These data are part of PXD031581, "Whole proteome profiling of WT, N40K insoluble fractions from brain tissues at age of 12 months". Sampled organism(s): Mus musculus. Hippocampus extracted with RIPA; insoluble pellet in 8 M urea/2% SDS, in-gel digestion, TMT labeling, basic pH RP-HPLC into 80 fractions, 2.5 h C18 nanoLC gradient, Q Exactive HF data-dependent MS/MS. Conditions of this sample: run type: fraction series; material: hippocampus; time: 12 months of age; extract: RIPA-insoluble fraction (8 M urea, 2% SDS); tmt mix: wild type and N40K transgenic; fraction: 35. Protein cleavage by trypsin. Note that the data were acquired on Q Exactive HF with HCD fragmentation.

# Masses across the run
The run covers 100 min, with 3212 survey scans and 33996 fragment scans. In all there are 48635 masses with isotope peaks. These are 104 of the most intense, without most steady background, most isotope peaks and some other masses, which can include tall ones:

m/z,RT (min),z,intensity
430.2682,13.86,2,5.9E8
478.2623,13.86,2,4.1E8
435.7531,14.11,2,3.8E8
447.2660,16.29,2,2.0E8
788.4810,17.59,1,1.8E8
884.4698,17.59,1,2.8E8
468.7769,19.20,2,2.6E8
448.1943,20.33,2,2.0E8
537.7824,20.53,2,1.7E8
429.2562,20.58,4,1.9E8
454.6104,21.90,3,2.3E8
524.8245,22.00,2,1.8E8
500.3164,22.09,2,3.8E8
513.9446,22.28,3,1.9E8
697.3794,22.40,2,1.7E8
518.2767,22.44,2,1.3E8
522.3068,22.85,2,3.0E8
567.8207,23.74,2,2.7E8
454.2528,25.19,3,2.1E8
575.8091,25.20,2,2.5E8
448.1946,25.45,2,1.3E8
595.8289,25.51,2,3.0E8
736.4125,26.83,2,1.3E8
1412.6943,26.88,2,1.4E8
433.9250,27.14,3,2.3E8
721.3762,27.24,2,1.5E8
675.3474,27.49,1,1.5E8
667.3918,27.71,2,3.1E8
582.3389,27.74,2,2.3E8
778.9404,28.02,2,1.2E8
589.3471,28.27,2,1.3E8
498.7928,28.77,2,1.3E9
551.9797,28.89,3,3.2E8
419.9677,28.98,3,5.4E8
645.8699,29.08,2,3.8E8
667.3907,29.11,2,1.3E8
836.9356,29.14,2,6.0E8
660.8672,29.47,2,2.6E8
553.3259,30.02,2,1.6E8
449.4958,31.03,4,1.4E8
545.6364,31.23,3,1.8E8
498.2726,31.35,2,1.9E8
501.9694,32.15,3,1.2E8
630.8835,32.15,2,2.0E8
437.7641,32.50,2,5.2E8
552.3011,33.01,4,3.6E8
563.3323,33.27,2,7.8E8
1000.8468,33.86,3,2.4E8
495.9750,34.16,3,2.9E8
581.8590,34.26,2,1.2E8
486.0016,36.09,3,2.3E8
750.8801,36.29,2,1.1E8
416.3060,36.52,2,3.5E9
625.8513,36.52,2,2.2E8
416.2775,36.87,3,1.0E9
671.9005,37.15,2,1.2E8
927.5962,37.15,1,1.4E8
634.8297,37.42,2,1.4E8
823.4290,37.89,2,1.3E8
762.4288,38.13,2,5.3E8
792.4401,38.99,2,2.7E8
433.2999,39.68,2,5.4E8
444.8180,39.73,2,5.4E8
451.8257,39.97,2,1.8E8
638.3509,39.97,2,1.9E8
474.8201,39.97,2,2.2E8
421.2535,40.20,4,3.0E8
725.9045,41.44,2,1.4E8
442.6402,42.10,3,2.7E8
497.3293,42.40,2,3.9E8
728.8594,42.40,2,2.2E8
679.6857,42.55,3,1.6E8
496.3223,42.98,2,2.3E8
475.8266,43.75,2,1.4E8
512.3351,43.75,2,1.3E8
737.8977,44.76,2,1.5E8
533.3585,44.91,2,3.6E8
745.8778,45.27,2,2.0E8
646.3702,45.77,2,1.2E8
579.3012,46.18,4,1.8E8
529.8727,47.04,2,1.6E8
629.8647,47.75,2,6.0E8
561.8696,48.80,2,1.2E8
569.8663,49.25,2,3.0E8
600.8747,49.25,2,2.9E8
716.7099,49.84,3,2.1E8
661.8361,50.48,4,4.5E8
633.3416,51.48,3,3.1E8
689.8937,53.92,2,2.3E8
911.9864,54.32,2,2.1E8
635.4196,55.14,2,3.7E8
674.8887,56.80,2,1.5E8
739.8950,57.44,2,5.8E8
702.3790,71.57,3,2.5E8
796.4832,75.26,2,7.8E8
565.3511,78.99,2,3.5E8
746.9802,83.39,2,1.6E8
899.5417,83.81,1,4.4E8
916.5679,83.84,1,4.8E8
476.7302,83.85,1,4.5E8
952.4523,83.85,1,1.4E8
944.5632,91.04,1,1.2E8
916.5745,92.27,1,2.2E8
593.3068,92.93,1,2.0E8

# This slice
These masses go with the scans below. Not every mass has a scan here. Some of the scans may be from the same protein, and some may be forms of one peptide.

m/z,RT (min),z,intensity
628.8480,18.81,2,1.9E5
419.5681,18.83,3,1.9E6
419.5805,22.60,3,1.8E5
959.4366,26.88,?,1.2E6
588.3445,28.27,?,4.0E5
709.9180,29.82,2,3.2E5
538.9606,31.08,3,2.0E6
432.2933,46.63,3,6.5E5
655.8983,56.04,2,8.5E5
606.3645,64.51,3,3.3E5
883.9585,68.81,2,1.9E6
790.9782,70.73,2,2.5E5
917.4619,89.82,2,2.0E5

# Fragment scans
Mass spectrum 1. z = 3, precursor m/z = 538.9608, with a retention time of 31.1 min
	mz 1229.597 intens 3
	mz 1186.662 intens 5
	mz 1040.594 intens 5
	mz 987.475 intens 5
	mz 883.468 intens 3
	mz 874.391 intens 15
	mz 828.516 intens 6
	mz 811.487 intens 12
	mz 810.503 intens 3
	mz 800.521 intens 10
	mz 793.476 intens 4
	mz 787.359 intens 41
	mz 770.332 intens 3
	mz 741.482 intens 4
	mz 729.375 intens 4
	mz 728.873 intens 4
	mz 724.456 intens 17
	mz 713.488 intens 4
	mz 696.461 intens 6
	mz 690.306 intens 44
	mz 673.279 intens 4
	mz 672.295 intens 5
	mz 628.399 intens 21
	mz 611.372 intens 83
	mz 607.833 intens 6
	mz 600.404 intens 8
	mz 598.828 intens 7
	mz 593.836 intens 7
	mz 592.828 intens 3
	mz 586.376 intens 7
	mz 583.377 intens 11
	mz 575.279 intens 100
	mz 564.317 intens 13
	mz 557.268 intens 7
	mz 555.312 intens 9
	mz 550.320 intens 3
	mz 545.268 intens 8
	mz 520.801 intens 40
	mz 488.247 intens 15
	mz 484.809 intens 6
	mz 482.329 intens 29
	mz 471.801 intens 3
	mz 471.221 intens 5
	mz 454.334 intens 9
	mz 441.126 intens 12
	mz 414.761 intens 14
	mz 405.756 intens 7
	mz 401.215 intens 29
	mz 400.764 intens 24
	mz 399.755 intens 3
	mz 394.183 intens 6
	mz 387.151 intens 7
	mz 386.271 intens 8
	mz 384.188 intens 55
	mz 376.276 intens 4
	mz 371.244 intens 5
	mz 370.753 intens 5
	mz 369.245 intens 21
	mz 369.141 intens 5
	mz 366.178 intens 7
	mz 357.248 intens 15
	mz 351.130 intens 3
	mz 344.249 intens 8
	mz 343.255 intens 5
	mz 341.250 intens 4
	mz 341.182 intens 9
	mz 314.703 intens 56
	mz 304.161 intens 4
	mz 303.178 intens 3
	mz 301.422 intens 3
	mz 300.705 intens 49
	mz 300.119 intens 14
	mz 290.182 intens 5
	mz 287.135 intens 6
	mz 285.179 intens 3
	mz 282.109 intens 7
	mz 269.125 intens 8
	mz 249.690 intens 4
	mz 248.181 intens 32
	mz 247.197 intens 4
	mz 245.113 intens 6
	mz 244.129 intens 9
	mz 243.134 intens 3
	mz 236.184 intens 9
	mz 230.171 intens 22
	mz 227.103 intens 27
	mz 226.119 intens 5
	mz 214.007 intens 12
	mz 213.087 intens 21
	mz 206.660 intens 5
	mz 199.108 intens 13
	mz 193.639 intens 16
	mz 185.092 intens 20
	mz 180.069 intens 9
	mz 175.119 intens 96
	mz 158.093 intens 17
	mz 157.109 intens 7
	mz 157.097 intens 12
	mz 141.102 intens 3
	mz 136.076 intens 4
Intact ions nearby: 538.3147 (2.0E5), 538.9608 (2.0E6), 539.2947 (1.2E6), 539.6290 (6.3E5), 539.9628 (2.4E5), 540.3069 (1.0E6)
Suggested sequence: (tmt)-RLEISPDSSPER, near certain, 99%
From: Plakophilin-2 (Pkp2, Q9CQ73)
Annotation:
175.12 → y1
304.16 → y2
401.22 → y3
488.25 → y4
575.28 → y5
690.31 → y6
787.36 → y7
394.18 → y7^2
874.39 → y8
987.48 → y9
1229.60 → y11
386.27 → b1
193.64 → b1^2
628.40 → b3
314.70 → b3^2
741.48 → b4
371.24 → b4^2
828.52 → b5
414.76 → b5^2
1040.59 → b7
520.80 → b7^2
564.32 → b8^2
607.83 → b9^2
157.11 → y1-H2O
158.09 → y1-NH3
287.14 → y2-NH3
384.19 → y3-NH3
471.22 → y4-NH3
557.27 → y5-H2O
672.30 → y6-H2O
673.28 → y6-NH3
770.33 → y7-NH3
482.33 → b2-NH3
611.37 → b3-NH3
724.46 → b4-NH3
810.50 → b5-H2O
811.49 → b5-NH3
405.76 → b5-H2O^2
555.31 → b8-H2O^2
598.83 → b9-H2O^2
600.40 → a3
713.49 → a4
800.52 → a5
157.10 → int SP-CO
185.09 → int SP
199.11 → int PE-CO
213.09 → int PD
227.10 → int PE
243.13 → int LE
282.11 → int SPD-H2O
300.12 → int SPD
387.15 → int SPDS
230.17 → tag ion

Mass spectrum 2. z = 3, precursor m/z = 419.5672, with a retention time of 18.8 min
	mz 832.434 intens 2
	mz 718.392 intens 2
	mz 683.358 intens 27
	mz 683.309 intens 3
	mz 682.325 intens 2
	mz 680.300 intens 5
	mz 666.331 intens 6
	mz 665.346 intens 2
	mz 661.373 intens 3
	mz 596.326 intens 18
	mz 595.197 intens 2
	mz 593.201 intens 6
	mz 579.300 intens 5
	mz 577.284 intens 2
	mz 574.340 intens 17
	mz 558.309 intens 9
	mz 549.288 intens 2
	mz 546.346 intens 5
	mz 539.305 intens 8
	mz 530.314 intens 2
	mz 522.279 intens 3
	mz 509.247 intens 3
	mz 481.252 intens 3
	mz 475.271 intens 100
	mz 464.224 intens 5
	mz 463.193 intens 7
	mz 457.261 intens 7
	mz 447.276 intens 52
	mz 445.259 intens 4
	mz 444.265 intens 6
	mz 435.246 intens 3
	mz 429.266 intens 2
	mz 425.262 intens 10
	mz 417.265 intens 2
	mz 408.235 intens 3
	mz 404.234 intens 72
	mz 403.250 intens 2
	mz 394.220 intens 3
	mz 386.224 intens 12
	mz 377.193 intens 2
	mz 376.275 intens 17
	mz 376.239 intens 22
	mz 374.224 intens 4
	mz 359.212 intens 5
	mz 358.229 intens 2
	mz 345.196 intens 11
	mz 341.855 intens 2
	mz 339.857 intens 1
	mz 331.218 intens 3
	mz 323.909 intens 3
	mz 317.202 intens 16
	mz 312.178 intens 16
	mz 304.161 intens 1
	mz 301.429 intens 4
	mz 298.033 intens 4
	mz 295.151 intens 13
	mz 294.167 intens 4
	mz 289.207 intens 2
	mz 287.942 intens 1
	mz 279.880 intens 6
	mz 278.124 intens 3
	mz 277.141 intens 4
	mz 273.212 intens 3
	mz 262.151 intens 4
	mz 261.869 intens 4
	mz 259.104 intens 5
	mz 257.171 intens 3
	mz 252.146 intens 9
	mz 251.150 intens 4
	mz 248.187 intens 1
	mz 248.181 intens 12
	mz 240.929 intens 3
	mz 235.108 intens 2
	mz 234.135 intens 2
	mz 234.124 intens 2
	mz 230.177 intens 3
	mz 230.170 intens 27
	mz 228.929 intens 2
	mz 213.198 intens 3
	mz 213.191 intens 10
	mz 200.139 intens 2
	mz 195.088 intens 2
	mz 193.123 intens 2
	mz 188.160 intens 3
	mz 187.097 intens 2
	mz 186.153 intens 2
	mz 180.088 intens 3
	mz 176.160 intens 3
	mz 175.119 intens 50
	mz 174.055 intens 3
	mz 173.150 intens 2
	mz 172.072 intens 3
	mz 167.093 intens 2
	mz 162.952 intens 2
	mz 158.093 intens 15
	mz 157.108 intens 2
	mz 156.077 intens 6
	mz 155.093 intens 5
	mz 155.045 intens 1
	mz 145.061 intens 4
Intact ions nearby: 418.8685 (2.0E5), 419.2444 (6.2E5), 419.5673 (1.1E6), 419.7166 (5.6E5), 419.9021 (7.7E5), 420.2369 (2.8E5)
Suggested sequence: (tmt)-SSAVSGNLHR, very likely, 90%
From: Plakophilin-2 (Pkp2, Q9CQ73)
Annotation:
175.12 → y1
312.18 → y2
425.26 → y3
539.31 → y4
596.33 → y5
683.36 → y6
317.20 → b1
404.23 → b2
475.27 → b3
574.34 → b4
661.37 → b5
718.39 → b6
832.43 → b7
157.11 → y1-H2O
158.09 → y1-NH3
294.17 → y2-H2O
295.15 → y2-NH3
408.24 → y3-NH3
522.28 → y4-NH3
579.30 → y5-NH3
665.35 → y6-H2O
666.33 → y6-NH3
386.22 → b2-H2O
457.26 → b3-H2O
289.21 → a1
376.24 → a2
447.28 → a3
546.35 → a4
145.06 → int SG
172.07 → int GN
251.15 → int LH
259.10 → int SGN
230.17 → tag ion

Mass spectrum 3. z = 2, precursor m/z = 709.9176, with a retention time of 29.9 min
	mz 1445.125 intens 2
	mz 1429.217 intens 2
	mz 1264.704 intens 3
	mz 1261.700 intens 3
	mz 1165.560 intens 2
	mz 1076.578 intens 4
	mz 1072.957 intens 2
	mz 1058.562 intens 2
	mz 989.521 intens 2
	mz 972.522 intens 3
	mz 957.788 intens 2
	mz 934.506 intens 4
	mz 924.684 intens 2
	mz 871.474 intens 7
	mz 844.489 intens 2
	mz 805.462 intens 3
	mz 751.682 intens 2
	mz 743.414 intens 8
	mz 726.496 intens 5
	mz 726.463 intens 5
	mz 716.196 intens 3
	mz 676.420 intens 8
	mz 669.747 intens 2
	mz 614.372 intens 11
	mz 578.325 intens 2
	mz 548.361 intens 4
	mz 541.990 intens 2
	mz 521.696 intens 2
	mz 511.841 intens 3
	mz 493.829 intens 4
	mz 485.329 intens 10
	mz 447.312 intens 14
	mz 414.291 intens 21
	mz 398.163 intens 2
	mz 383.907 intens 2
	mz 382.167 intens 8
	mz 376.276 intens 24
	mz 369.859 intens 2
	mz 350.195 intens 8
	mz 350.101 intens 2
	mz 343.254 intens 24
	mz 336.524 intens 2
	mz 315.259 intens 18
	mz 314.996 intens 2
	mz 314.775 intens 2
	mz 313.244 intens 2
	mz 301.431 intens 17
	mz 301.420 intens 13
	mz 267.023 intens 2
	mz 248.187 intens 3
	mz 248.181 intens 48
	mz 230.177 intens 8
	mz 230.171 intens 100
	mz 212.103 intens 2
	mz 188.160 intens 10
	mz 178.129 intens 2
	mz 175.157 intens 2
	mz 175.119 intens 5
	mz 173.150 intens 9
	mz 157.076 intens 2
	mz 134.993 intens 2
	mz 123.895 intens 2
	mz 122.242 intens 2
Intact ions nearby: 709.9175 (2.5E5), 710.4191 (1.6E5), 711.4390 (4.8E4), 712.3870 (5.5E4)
Suggested sequence: (tmt)-IAAEEQTAK(tmt), near certain, 99%
From: PRKR-interacting protein 1 (Prkrip1, Q9CWV6)
Annotation:
376.28 → y1
447.31 → y2
548.36 → y3
676.42 → y4
805.46 → y5
934.51 → y6
1076.58 → y8
343.25 → b1
414.29 → b2
485.33 → b3
614.37 → b4
743.41 → b5
871.47 → b6
972.52 → b7
1058.56 → y8-H2O
315.26 → a1
230.17 → tag ion

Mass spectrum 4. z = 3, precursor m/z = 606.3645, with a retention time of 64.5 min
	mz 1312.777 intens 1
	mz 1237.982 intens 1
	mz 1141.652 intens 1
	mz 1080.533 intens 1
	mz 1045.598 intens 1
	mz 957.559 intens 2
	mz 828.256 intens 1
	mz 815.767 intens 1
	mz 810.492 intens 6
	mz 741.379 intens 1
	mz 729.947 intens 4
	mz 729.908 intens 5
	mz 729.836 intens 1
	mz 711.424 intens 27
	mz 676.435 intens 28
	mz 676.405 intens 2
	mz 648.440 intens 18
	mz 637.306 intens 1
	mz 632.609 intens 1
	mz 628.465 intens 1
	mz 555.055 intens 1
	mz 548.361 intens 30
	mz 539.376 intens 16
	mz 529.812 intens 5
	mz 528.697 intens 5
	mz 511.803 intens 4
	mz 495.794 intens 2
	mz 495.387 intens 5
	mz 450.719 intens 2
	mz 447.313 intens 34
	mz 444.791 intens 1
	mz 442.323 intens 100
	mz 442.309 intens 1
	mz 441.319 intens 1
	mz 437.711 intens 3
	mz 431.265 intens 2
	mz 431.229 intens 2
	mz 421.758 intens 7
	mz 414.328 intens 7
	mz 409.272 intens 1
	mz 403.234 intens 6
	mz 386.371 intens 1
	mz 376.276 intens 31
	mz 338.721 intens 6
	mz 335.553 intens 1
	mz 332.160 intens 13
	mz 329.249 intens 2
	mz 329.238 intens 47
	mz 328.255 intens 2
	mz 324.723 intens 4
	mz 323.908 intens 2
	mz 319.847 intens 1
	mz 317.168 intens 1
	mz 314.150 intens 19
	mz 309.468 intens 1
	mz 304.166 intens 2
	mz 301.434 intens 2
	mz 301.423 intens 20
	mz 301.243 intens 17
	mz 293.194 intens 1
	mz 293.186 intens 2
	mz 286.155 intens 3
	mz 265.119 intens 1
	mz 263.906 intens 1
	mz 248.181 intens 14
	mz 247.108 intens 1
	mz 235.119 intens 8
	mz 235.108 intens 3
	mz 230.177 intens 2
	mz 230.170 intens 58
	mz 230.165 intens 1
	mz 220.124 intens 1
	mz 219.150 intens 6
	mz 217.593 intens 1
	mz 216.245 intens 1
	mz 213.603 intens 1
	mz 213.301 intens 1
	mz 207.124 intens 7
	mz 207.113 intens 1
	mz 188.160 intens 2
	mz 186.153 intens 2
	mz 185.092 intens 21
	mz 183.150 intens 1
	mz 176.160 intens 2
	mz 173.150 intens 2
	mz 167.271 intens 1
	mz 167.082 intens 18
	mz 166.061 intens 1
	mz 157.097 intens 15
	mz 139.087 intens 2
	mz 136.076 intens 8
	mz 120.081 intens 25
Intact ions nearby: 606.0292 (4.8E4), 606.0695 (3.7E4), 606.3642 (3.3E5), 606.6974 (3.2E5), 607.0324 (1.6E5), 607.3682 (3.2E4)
Suggested sequence: (tmt)-VLPHPSFVYTAK(tmt), near certain, 99%
From: Jouberin (Ahi1, Q8K3E5)
Annotation:
376.28 → y1
447.31 → y2
548.36 → y3
711.42 → y4
810.49 → y5
957.56 → y6
1141.65 → y8
329.24 → b1
442.32 → b2
539.38 → b3
676.44 → b4
338.72 → b4^2
421.76 → b6-H2O^2
301.24 → a1
414.33 → a2
648.44 → a4
157.10 → int PS-CO
167.08 → int PS-H2O
185.09 → int PS
207.11 → int SF-CO
207.12 → int PH-CO
235.11 → int SF
235.12 → int PH
247.11 → int YT-H2O
265.12 → int YT
314.15 → int PSF-H2O
332.16 → int PSF
431.23 → int PSFV
120.08 → immonium F
136.08 → immonium Y
230.17 → tag ion

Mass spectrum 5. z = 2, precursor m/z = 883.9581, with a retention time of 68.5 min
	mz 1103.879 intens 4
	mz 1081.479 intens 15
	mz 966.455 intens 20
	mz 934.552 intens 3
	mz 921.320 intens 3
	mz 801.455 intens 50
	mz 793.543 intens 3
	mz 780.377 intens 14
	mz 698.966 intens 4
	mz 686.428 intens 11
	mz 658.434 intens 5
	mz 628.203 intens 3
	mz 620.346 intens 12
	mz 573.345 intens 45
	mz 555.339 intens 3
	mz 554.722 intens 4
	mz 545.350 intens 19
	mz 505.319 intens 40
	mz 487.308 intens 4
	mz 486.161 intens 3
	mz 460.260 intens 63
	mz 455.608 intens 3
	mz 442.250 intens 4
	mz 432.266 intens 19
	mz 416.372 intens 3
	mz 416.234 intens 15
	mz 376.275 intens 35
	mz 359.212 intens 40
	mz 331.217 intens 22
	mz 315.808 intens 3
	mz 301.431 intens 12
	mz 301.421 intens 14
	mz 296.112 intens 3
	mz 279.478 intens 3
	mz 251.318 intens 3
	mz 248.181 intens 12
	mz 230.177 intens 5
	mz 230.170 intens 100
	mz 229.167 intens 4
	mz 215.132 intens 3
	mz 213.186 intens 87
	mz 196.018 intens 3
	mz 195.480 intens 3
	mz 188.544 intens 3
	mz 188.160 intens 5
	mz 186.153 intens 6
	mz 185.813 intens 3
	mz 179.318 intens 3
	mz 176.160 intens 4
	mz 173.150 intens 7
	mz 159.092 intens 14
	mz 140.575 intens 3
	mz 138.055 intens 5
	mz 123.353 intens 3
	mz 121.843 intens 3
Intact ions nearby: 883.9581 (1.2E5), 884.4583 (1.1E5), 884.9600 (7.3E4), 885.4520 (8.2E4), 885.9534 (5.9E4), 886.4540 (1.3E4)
Suggested sequence: (tmt)-ETLIDWC(cam)DEK(tmt), near certain, 99%
From: Gephyrin (Gphn, Q8BUV3)
Annotation:
376.28 → y1
505.32 → y2
620.35 → y3
780.38 → y4
966.46 → y5
1081.48 → y6
359.21 → b1
460.26 → b2
573.35 → b3
686.43 → b4
801.46 → b5
487.31 → y2-H2O
442.25 → b2-H2O
555.34 → b3-H2O
331.22 → a1
432.27 → a2
545.35 → a3
658.43 → a4
159.09 → immonium W
230.17 → tag ion

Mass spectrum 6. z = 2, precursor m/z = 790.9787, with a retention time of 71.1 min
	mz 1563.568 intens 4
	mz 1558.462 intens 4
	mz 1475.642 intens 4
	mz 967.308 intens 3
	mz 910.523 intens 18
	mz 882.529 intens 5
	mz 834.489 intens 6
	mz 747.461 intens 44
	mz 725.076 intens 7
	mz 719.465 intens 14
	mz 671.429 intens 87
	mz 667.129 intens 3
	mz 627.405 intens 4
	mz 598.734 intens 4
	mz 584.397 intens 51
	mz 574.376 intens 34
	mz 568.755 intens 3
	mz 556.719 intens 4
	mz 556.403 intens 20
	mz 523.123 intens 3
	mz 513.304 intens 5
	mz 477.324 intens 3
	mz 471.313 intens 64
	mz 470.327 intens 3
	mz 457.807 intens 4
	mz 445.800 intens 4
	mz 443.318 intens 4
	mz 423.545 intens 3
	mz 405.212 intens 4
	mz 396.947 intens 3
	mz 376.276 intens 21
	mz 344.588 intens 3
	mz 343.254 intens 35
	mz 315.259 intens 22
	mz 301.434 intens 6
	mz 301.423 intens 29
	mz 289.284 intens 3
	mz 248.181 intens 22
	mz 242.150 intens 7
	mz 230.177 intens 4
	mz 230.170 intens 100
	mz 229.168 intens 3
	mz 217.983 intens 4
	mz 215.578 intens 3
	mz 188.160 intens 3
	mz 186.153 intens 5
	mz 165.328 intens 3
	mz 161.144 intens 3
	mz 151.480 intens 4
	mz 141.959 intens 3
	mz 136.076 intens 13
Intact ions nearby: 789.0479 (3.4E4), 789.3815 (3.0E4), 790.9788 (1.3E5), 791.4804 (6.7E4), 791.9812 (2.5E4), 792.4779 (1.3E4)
Suggested sequence: (tmt)-LQLYYPPTK(tmt), near certain, 99%
From: Jouberin (Ahi1, Q8K3E5)
Annotation:
376.28 → y1
477.32 → y2
574.38 → y3
671.43 → y4
834.49 → y5
343.25 → b1
471.31 → b2
584.40 → b3
747.46 → b4
910.52 → b5
315.26 → a1
443.32 → a2
556.40 → a3
719.47 → a4
882.53 → a5
242.15 → int QL
405.21 → int QLY
136.08 → immonium Y
230.17 → tag ion

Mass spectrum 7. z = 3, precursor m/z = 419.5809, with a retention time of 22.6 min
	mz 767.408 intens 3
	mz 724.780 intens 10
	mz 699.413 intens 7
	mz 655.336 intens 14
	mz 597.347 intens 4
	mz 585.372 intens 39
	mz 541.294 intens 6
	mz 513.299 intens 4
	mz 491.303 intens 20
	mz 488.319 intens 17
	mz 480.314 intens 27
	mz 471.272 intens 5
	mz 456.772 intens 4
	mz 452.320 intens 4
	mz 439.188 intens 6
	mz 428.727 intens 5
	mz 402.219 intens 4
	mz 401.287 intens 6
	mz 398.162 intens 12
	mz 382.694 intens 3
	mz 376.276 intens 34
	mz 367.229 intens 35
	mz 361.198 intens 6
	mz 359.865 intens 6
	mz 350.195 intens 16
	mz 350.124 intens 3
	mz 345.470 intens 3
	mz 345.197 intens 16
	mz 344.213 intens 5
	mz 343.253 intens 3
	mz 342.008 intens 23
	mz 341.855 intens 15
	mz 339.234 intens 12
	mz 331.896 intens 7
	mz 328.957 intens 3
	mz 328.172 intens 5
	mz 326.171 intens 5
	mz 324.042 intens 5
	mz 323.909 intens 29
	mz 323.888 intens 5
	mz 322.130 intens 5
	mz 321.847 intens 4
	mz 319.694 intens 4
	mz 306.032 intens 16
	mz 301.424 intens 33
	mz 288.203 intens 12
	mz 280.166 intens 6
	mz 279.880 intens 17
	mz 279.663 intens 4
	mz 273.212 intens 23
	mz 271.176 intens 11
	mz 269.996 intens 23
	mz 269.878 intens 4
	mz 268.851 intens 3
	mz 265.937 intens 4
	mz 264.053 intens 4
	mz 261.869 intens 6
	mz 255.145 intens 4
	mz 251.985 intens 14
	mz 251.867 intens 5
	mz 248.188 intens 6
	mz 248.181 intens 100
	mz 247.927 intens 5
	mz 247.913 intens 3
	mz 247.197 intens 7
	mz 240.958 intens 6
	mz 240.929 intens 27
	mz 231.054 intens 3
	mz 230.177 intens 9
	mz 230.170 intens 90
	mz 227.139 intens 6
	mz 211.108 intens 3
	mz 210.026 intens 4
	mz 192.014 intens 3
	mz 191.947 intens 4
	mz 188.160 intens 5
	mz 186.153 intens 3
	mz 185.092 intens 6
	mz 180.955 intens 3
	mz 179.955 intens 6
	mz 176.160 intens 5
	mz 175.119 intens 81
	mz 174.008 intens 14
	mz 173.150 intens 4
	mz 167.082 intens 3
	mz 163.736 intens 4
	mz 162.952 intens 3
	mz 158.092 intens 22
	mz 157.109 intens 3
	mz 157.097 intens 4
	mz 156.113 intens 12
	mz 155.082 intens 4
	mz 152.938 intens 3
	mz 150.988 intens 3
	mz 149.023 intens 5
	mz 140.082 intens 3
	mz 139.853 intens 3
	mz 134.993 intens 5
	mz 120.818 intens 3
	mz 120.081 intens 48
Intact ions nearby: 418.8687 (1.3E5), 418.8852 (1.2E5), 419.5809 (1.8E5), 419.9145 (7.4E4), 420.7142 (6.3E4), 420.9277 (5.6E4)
Suggested sequence: (tmt)-DGRNPSILR, near certain, 99%
From: Low-density lipoprotein receptor-related protein 1B (Lrp1b, Q9JI18)
Annotation:
175.12 → y1
288.20 → y2
401.29 → y3
488.32 → y4
585.37 → y5
699.41 → y6
456.77 → y8^2
345.20 → b1
402.22 → b2
279.66 → b3^2
428.73 → b6^2
157.11 → y1-H2O
158.09 → y1-NH3
271.18 → y2-NH3
541.29 → b3-NH3
655.34 → b4-NH3
328.17 → b4-NH3^2
230.17 → tag ion

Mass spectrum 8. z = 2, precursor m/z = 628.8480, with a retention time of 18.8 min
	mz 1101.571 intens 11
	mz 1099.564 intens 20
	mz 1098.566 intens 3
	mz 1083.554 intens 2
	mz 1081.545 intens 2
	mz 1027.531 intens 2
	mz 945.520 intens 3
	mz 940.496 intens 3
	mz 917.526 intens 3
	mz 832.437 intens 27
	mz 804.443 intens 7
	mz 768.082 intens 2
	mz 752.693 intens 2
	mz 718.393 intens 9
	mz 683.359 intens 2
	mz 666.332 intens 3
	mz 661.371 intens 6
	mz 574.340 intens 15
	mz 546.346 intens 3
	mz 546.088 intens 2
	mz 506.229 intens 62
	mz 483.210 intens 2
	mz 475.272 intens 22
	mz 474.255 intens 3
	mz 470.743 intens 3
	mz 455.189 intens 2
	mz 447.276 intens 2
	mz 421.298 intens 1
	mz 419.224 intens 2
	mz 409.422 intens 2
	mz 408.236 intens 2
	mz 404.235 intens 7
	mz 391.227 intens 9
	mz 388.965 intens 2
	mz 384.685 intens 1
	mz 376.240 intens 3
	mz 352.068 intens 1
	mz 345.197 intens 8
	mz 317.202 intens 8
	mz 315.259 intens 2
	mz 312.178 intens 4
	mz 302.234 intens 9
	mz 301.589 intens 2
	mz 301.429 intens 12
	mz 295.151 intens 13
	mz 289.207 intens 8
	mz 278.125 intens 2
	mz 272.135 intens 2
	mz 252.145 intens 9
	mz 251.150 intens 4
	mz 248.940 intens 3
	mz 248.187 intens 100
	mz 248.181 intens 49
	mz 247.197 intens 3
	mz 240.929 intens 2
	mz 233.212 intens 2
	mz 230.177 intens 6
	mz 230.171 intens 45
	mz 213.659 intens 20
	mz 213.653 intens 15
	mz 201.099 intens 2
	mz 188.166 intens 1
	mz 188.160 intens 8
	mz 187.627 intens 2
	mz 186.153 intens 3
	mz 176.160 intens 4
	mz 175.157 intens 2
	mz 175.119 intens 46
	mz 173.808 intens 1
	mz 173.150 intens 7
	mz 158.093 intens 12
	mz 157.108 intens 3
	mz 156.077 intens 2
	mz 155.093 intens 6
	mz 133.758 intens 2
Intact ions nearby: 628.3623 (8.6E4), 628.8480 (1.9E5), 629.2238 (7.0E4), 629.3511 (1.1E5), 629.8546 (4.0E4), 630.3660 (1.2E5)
The same neutral mass as scan 2, at another charge and at about the same time. Recurring here: scan 2's b3, b4, b5, b6, b7, y1, y2 and y6.
Suggested sequence: (tmt)-SSAVSGNLHR, near certain, 99%
From: Plakophilin-2 (Pkp2, Q9CQ73)
Annotation:
175.12 → y1
312.18 → y2
683.36 → y6
940.50 → y9
317.20 → b1
404.24 → b2
475.27 → b3
574.34 → b4
661.37 → b5
718.39 → b6
832.44 → b7
945.52 → b8
157.11 → y1-H2O
158.09 → y1-NH3
295.15 → y2-NH3
408.24 → y3-NH3
666.33 → y6-NH3
289.21 → a1
376.24 → a2
447.28 → a3
546.35 → a4
804.44 → a7
917.53 → a8
230.17 → tag ion

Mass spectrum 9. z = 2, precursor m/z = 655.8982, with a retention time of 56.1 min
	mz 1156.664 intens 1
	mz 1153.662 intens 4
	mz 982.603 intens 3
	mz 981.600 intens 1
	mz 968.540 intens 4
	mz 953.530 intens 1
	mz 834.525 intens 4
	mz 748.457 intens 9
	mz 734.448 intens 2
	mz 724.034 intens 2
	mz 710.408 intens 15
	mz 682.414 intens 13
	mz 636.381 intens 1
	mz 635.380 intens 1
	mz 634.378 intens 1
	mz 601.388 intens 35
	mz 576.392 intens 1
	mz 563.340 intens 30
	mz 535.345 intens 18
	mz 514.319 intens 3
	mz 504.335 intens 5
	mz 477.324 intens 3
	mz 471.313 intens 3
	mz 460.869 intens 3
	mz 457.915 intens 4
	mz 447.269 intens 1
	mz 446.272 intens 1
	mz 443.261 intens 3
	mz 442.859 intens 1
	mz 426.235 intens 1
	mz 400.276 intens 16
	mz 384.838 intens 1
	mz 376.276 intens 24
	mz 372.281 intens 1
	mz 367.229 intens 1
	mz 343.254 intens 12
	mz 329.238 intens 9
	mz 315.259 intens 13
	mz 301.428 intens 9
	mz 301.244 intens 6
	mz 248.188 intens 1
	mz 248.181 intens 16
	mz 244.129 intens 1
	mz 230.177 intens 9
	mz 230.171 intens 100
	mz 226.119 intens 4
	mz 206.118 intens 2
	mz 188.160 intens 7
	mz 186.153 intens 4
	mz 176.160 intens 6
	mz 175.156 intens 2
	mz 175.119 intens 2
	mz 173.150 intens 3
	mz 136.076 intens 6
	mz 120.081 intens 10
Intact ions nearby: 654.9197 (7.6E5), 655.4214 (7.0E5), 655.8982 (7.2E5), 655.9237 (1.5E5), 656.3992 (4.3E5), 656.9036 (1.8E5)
Suggested sequence: (tmt)-LGYFPQK(tmt), near certain, 99%
From: Cannabinoid receptor 1 (Cnr1, P47746)
Annotation:
376.28 → y1
504.34 → y2
601.39 → y3
748.46 → y4
968.54 → y6
343.25 → b1
400.28 → b2
563.34 → b3
710.41 → b4
315.26 → a1
372.28 → a2
535.35 → a3
682.41 → a4
226.12 → int PQ
120.08 → immonium F
136.08 → immonium Y
230.17 → tag ion

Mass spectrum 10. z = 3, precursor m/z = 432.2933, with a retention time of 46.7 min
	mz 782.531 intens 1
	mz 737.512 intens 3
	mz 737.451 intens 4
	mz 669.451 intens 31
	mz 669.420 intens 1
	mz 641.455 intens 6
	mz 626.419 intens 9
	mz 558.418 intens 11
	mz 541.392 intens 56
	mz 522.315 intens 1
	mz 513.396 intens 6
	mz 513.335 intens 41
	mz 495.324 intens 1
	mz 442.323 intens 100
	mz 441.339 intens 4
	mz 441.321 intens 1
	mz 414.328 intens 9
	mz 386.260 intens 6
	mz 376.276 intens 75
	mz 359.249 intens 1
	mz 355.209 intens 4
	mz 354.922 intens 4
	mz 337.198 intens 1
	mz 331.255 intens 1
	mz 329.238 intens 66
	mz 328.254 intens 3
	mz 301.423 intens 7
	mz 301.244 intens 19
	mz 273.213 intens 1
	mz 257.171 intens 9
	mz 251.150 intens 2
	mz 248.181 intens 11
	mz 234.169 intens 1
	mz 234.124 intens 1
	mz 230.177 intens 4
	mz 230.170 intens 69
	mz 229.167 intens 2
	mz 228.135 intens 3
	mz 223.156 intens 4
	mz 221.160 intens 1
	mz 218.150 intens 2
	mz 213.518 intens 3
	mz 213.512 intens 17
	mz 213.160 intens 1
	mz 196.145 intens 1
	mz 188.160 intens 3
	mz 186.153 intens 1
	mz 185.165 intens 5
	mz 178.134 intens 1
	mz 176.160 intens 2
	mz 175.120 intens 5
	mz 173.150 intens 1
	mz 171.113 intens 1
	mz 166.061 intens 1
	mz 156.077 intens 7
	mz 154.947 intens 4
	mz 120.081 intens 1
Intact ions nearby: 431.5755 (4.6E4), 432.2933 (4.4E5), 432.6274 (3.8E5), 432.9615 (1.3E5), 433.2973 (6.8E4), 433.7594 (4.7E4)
Suggested sequence: (tmt)-VIVQLHK(tmt), near certain, 99%
From: Protein zer-1 homolog (Zer1, Q80ZJ6)
Annotation:
376.28 → y1
513.34 → y2
257.17 → y2^2
626.42 → y3
329.24 → b1
442.32 → b2
541.39 → b3
669.45 → b4
782.53 → b5
359.25 → y1-NH3
495.32 → y2-H2O
737.45 → y4-NH3
301.24 → a1
414.33 → a2
513.40 → a3
641.46 → a4
185.17 → int IV-CO
213.16 → int IV
223.16 → int LH-CO
228.14 → int VQ
251.15 → int LH
230.17 → tag ion

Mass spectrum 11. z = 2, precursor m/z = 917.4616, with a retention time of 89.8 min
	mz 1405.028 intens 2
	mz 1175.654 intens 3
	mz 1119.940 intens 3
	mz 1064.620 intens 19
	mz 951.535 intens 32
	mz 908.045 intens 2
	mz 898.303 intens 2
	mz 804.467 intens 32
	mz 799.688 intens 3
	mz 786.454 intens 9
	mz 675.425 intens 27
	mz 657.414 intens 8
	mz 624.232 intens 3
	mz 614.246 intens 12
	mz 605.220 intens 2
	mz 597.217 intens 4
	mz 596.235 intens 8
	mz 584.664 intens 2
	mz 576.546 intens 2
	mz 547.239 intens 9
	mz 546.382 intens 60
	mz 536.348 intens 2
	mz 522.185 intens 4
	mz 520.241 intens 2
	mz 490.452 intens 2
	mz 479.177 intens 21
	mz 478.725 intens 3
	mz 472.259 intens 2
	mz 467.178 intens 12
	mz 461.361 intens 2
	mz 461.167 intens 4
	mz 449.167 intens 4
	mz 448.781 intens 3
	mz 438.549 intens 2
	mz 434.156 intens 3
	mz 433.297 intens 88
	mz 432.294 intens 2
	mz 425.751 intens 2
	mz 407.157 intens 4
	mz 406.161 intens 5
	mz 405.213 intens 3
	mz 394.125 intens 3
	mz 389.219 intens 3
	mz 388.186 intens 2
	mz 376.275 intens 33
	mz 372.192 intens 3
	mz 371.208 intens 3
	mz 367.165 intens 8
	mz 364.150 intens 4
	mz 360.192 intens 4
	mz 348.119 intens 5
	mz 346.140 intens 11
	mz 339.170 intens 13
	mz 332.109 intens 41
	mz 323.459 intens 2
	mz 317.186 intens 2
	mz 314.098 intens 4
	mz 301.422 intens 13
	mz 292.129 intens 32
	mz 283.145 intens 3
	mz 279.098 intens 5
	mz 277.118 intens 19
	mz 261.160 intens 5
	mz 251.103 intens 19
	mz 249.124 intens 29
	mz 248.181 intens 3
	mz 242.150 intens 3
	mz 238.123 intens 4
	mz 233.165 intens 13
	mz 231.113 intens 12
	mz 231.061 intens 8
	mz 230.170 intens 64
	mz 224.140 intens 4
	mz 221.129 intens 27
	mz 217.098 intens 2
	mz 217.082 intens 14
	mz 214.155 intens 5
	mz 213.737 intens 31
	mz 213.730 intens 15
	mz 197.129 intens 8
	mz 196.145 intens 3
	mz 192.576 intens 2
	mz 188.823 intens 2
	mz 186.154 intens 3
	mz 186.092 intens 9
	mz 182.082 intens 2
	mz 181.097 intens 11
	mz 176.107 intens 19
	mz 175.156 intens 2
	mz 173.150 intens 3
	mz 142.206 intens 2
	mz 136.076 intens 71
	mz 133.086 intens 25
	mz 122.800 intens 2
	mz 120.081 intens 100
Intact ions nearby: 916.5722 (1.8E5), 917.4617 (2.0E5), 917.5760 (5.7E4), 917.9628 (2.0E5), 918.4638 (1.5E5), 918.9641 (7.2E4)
Suggested sequence: FTDDYQLFEELGK(tmt), near certain, 99%
From: Calcium/calmodulin-dependent protein kinase type II subunit gamma (Camk2g, Q923T9)
Annotation:
376.28 → y1
433.30 → y2
546.38 → y3
675.43 → y4
804.47 → y5
951.54 → y6
1064.62 → y7
249.12 → b2
364.15 → b3
479.18 → b4
657.41 → y4-H2O
786.45 → y5-H2O
1175.65 → y8-NH3
231.11 → b2-H2O
346.14 → b3-H2O
461.17 → b4-H2O
624.23 → b5-H2O
221.13 → a2
214.16 → int QL-CO
217.08 → int TD
231.06 → int DD
233.17 → int LF-CO
242.15 → int QL
251.10 → int DY-CO
261.16 → int LF
277.12 → int FE
279.10 → int DY
292.13 → int YQ
314.10 → int TDD-H2O
332.11 → int TDD
389.22 → int QLF
394.13 → int DDY
405.21 → int YQL
406.16 → int FEE
407.16 → int DYQ
520.24 → int DYQL
522.19 → int DDYQ
120.08 → immonium F
136.08 → immonium Y
230.17 → tag ion

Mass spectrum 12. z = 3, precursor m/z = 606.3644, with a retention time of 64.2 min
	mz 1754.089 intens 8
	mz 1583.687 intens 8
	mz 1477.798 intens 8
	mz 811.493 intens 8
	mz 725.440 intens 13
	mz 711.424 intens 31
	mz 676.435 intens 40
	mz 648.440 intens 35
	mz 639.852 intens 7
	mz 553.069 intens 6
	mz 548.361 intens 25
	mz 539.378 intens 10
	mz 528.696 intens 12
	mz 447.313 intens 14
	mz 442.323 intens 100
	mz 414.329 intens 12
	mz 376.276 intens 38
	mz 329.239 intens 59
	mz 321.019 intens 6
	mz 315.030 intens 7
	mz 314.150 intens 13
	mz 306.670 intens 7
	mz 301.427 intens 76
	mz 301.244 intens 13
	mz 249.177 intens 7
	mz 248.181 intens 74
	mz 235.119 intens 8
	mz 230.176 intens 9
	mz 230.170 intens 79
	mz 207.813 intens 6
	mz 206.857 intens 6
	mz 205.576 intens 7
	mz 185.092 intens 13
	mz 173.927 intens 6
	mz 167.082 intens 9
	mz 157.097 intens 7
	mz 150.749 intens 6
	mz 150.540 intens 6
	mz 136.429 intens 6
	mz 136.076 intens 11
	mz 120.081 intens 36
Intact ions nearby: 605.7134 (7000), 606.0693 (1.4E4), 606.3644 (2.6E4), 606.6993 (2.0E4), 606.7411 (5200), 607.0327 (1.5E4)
Same precursor as scan 4 and at about the same time. Recurring here: that scan's b1, b2, b3, b4, y1, y2, y3 and y4.
Suggested sequence: (tmt)-VLPHPSFVYTAK(tmt), near certain, 99%
From: Jouberin (Ahi1, Q8K3E5)
Annotation:
376.28 → y1
447.31 → y2
548.36 → y3
711.42 → y4
639.85 → y9^2
329.24 → b1
442.32 → b2
539.38 → b3
676.44 → b4
301.24 → a1
414.33 → a2
648.44 → a4
157.10 → int PS-CO
167.08 → int PS-H2O
185.09 → int PS
235.12 → int PH
120.08 → immonium F
136.08 → immonium Y
230.17 → tag ion

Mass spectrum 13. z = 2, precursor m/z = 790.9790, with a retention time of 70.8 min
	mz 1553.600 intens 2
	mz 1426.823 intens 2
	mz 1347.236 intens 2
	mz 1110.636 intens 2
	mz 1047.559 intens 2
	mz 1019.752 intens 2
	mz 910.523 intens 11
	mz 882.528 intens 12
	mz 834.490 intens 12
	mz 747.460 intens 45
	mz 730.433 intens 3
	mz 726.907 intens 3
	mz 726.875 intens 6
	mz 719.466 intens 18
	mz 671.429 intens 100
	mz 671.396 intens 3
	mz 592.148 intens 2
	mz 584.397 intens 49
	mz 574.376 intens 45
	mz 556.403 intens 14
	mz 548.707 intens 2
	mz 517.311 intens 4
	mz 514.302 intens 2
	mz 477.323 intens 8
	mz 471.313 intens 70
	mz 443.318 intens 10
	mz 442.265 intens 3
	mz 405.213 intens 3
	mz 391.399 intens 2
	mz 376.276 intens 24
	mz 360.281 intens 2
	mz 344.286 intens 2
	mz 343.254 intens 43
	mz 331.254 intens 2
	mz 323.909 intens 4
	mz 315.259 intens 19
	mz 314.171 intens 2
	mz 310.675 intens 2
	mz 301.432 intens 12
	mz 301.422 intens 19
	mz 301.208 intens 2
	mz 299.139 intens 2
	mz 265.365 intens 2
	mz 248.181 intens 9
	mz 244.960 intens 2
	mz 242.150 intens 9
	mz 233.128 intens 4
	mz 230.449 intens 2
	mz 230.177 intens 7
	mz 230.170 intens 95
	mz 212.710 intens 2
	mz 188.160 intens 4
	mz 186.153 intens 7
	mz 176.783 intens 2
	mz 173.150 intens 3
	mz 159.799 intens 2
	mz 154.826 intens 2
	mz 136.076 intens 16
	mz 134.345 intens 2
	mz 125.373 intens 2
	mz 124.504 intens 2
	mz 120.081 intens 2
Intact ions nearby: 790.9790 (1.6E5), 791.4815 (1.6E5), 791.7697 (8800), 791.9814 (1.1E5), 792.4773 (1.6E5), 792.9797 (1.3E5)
Same precursor as scan 6 and at about the same time. Recurring here: scan 6's b3, b4, b5, y1, y2, y3, y4 and y5.
Suggested sequence: (tmt)-LQLYYPPTK(tmt), near certain, 99%
From: Jouberin (Ahi1, Q8K3E5)
Annotation:
376.28 → y1
477.32 → y2
574.38 → y3
671.43 → y4
834.49 → y5
1110.64 → y7
343.25 → b1
471.31 → b2
584.40 → b3
747.46 → b4
910.52 → b5
730.43 → b4-NH3
315.26 → a1
443.32 → a2
556.40 → a3
719.47 → a4
882.53 → a5
242.15 → int QL
405.21 → int QLY
136.08 → immonium Y
230.17 → tag ion

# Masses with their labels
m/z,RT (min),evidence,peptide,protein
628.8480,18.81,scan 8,(tmt)-SSAVSGNLHR,Pkp2
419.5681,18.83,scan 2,(tmt)-SSAVSGNLHR,Pkp2
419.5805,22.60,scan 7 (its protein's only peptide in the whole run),(tmt)-DGRNPSILR,Lrp1b (rests on one peptide)
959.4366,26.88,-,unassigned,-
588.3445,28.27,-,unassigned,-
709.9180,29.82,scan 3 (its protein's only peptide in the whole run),(tmt)-IAAEEQTAK(tmt),Prkrip1 (rests on one peptide)
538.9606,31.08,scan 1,(tmt)-RLEISPDSSPER,Pkp2
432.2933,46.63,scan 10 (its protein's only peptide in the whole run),(tmt)-VIVQLHK(tmt),Zer1 (rests on one peptide)
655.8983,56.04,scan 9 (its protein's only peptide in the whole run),(tmt)-LGYFPQK(tmt),Cnr1 (rests on one peptide)
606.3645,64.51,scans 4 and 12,(tmt)-VLPHPSFVYTAK(tmt),Ahi1
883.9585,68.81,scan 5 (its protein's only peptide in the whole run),(tmt)-ETLIDWC(cam)DEK(tmt),Gphn (rests on one peptide)
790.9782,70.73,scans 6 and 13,(tmt)-LQLYYPPTK(tmt),Ahi1
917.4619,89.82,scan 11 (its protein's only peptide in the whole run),FTDDYQLFEELGK(tmt),Camk2g (rests on one peptide)

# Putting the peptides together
- Scans 1, 2 and 8: 2 peptides of Plakophilin-2 (Pkp2, Q9CQ73). These scans cover residues 70-79 and 147-158 of its 795 residues.
- Scans 4, 6, 12 and 13: 2 peptides of Jouberin (Ahi1, Q8K3E5). These scans cover residues 346-354 and 543-554 of its 1047 residues.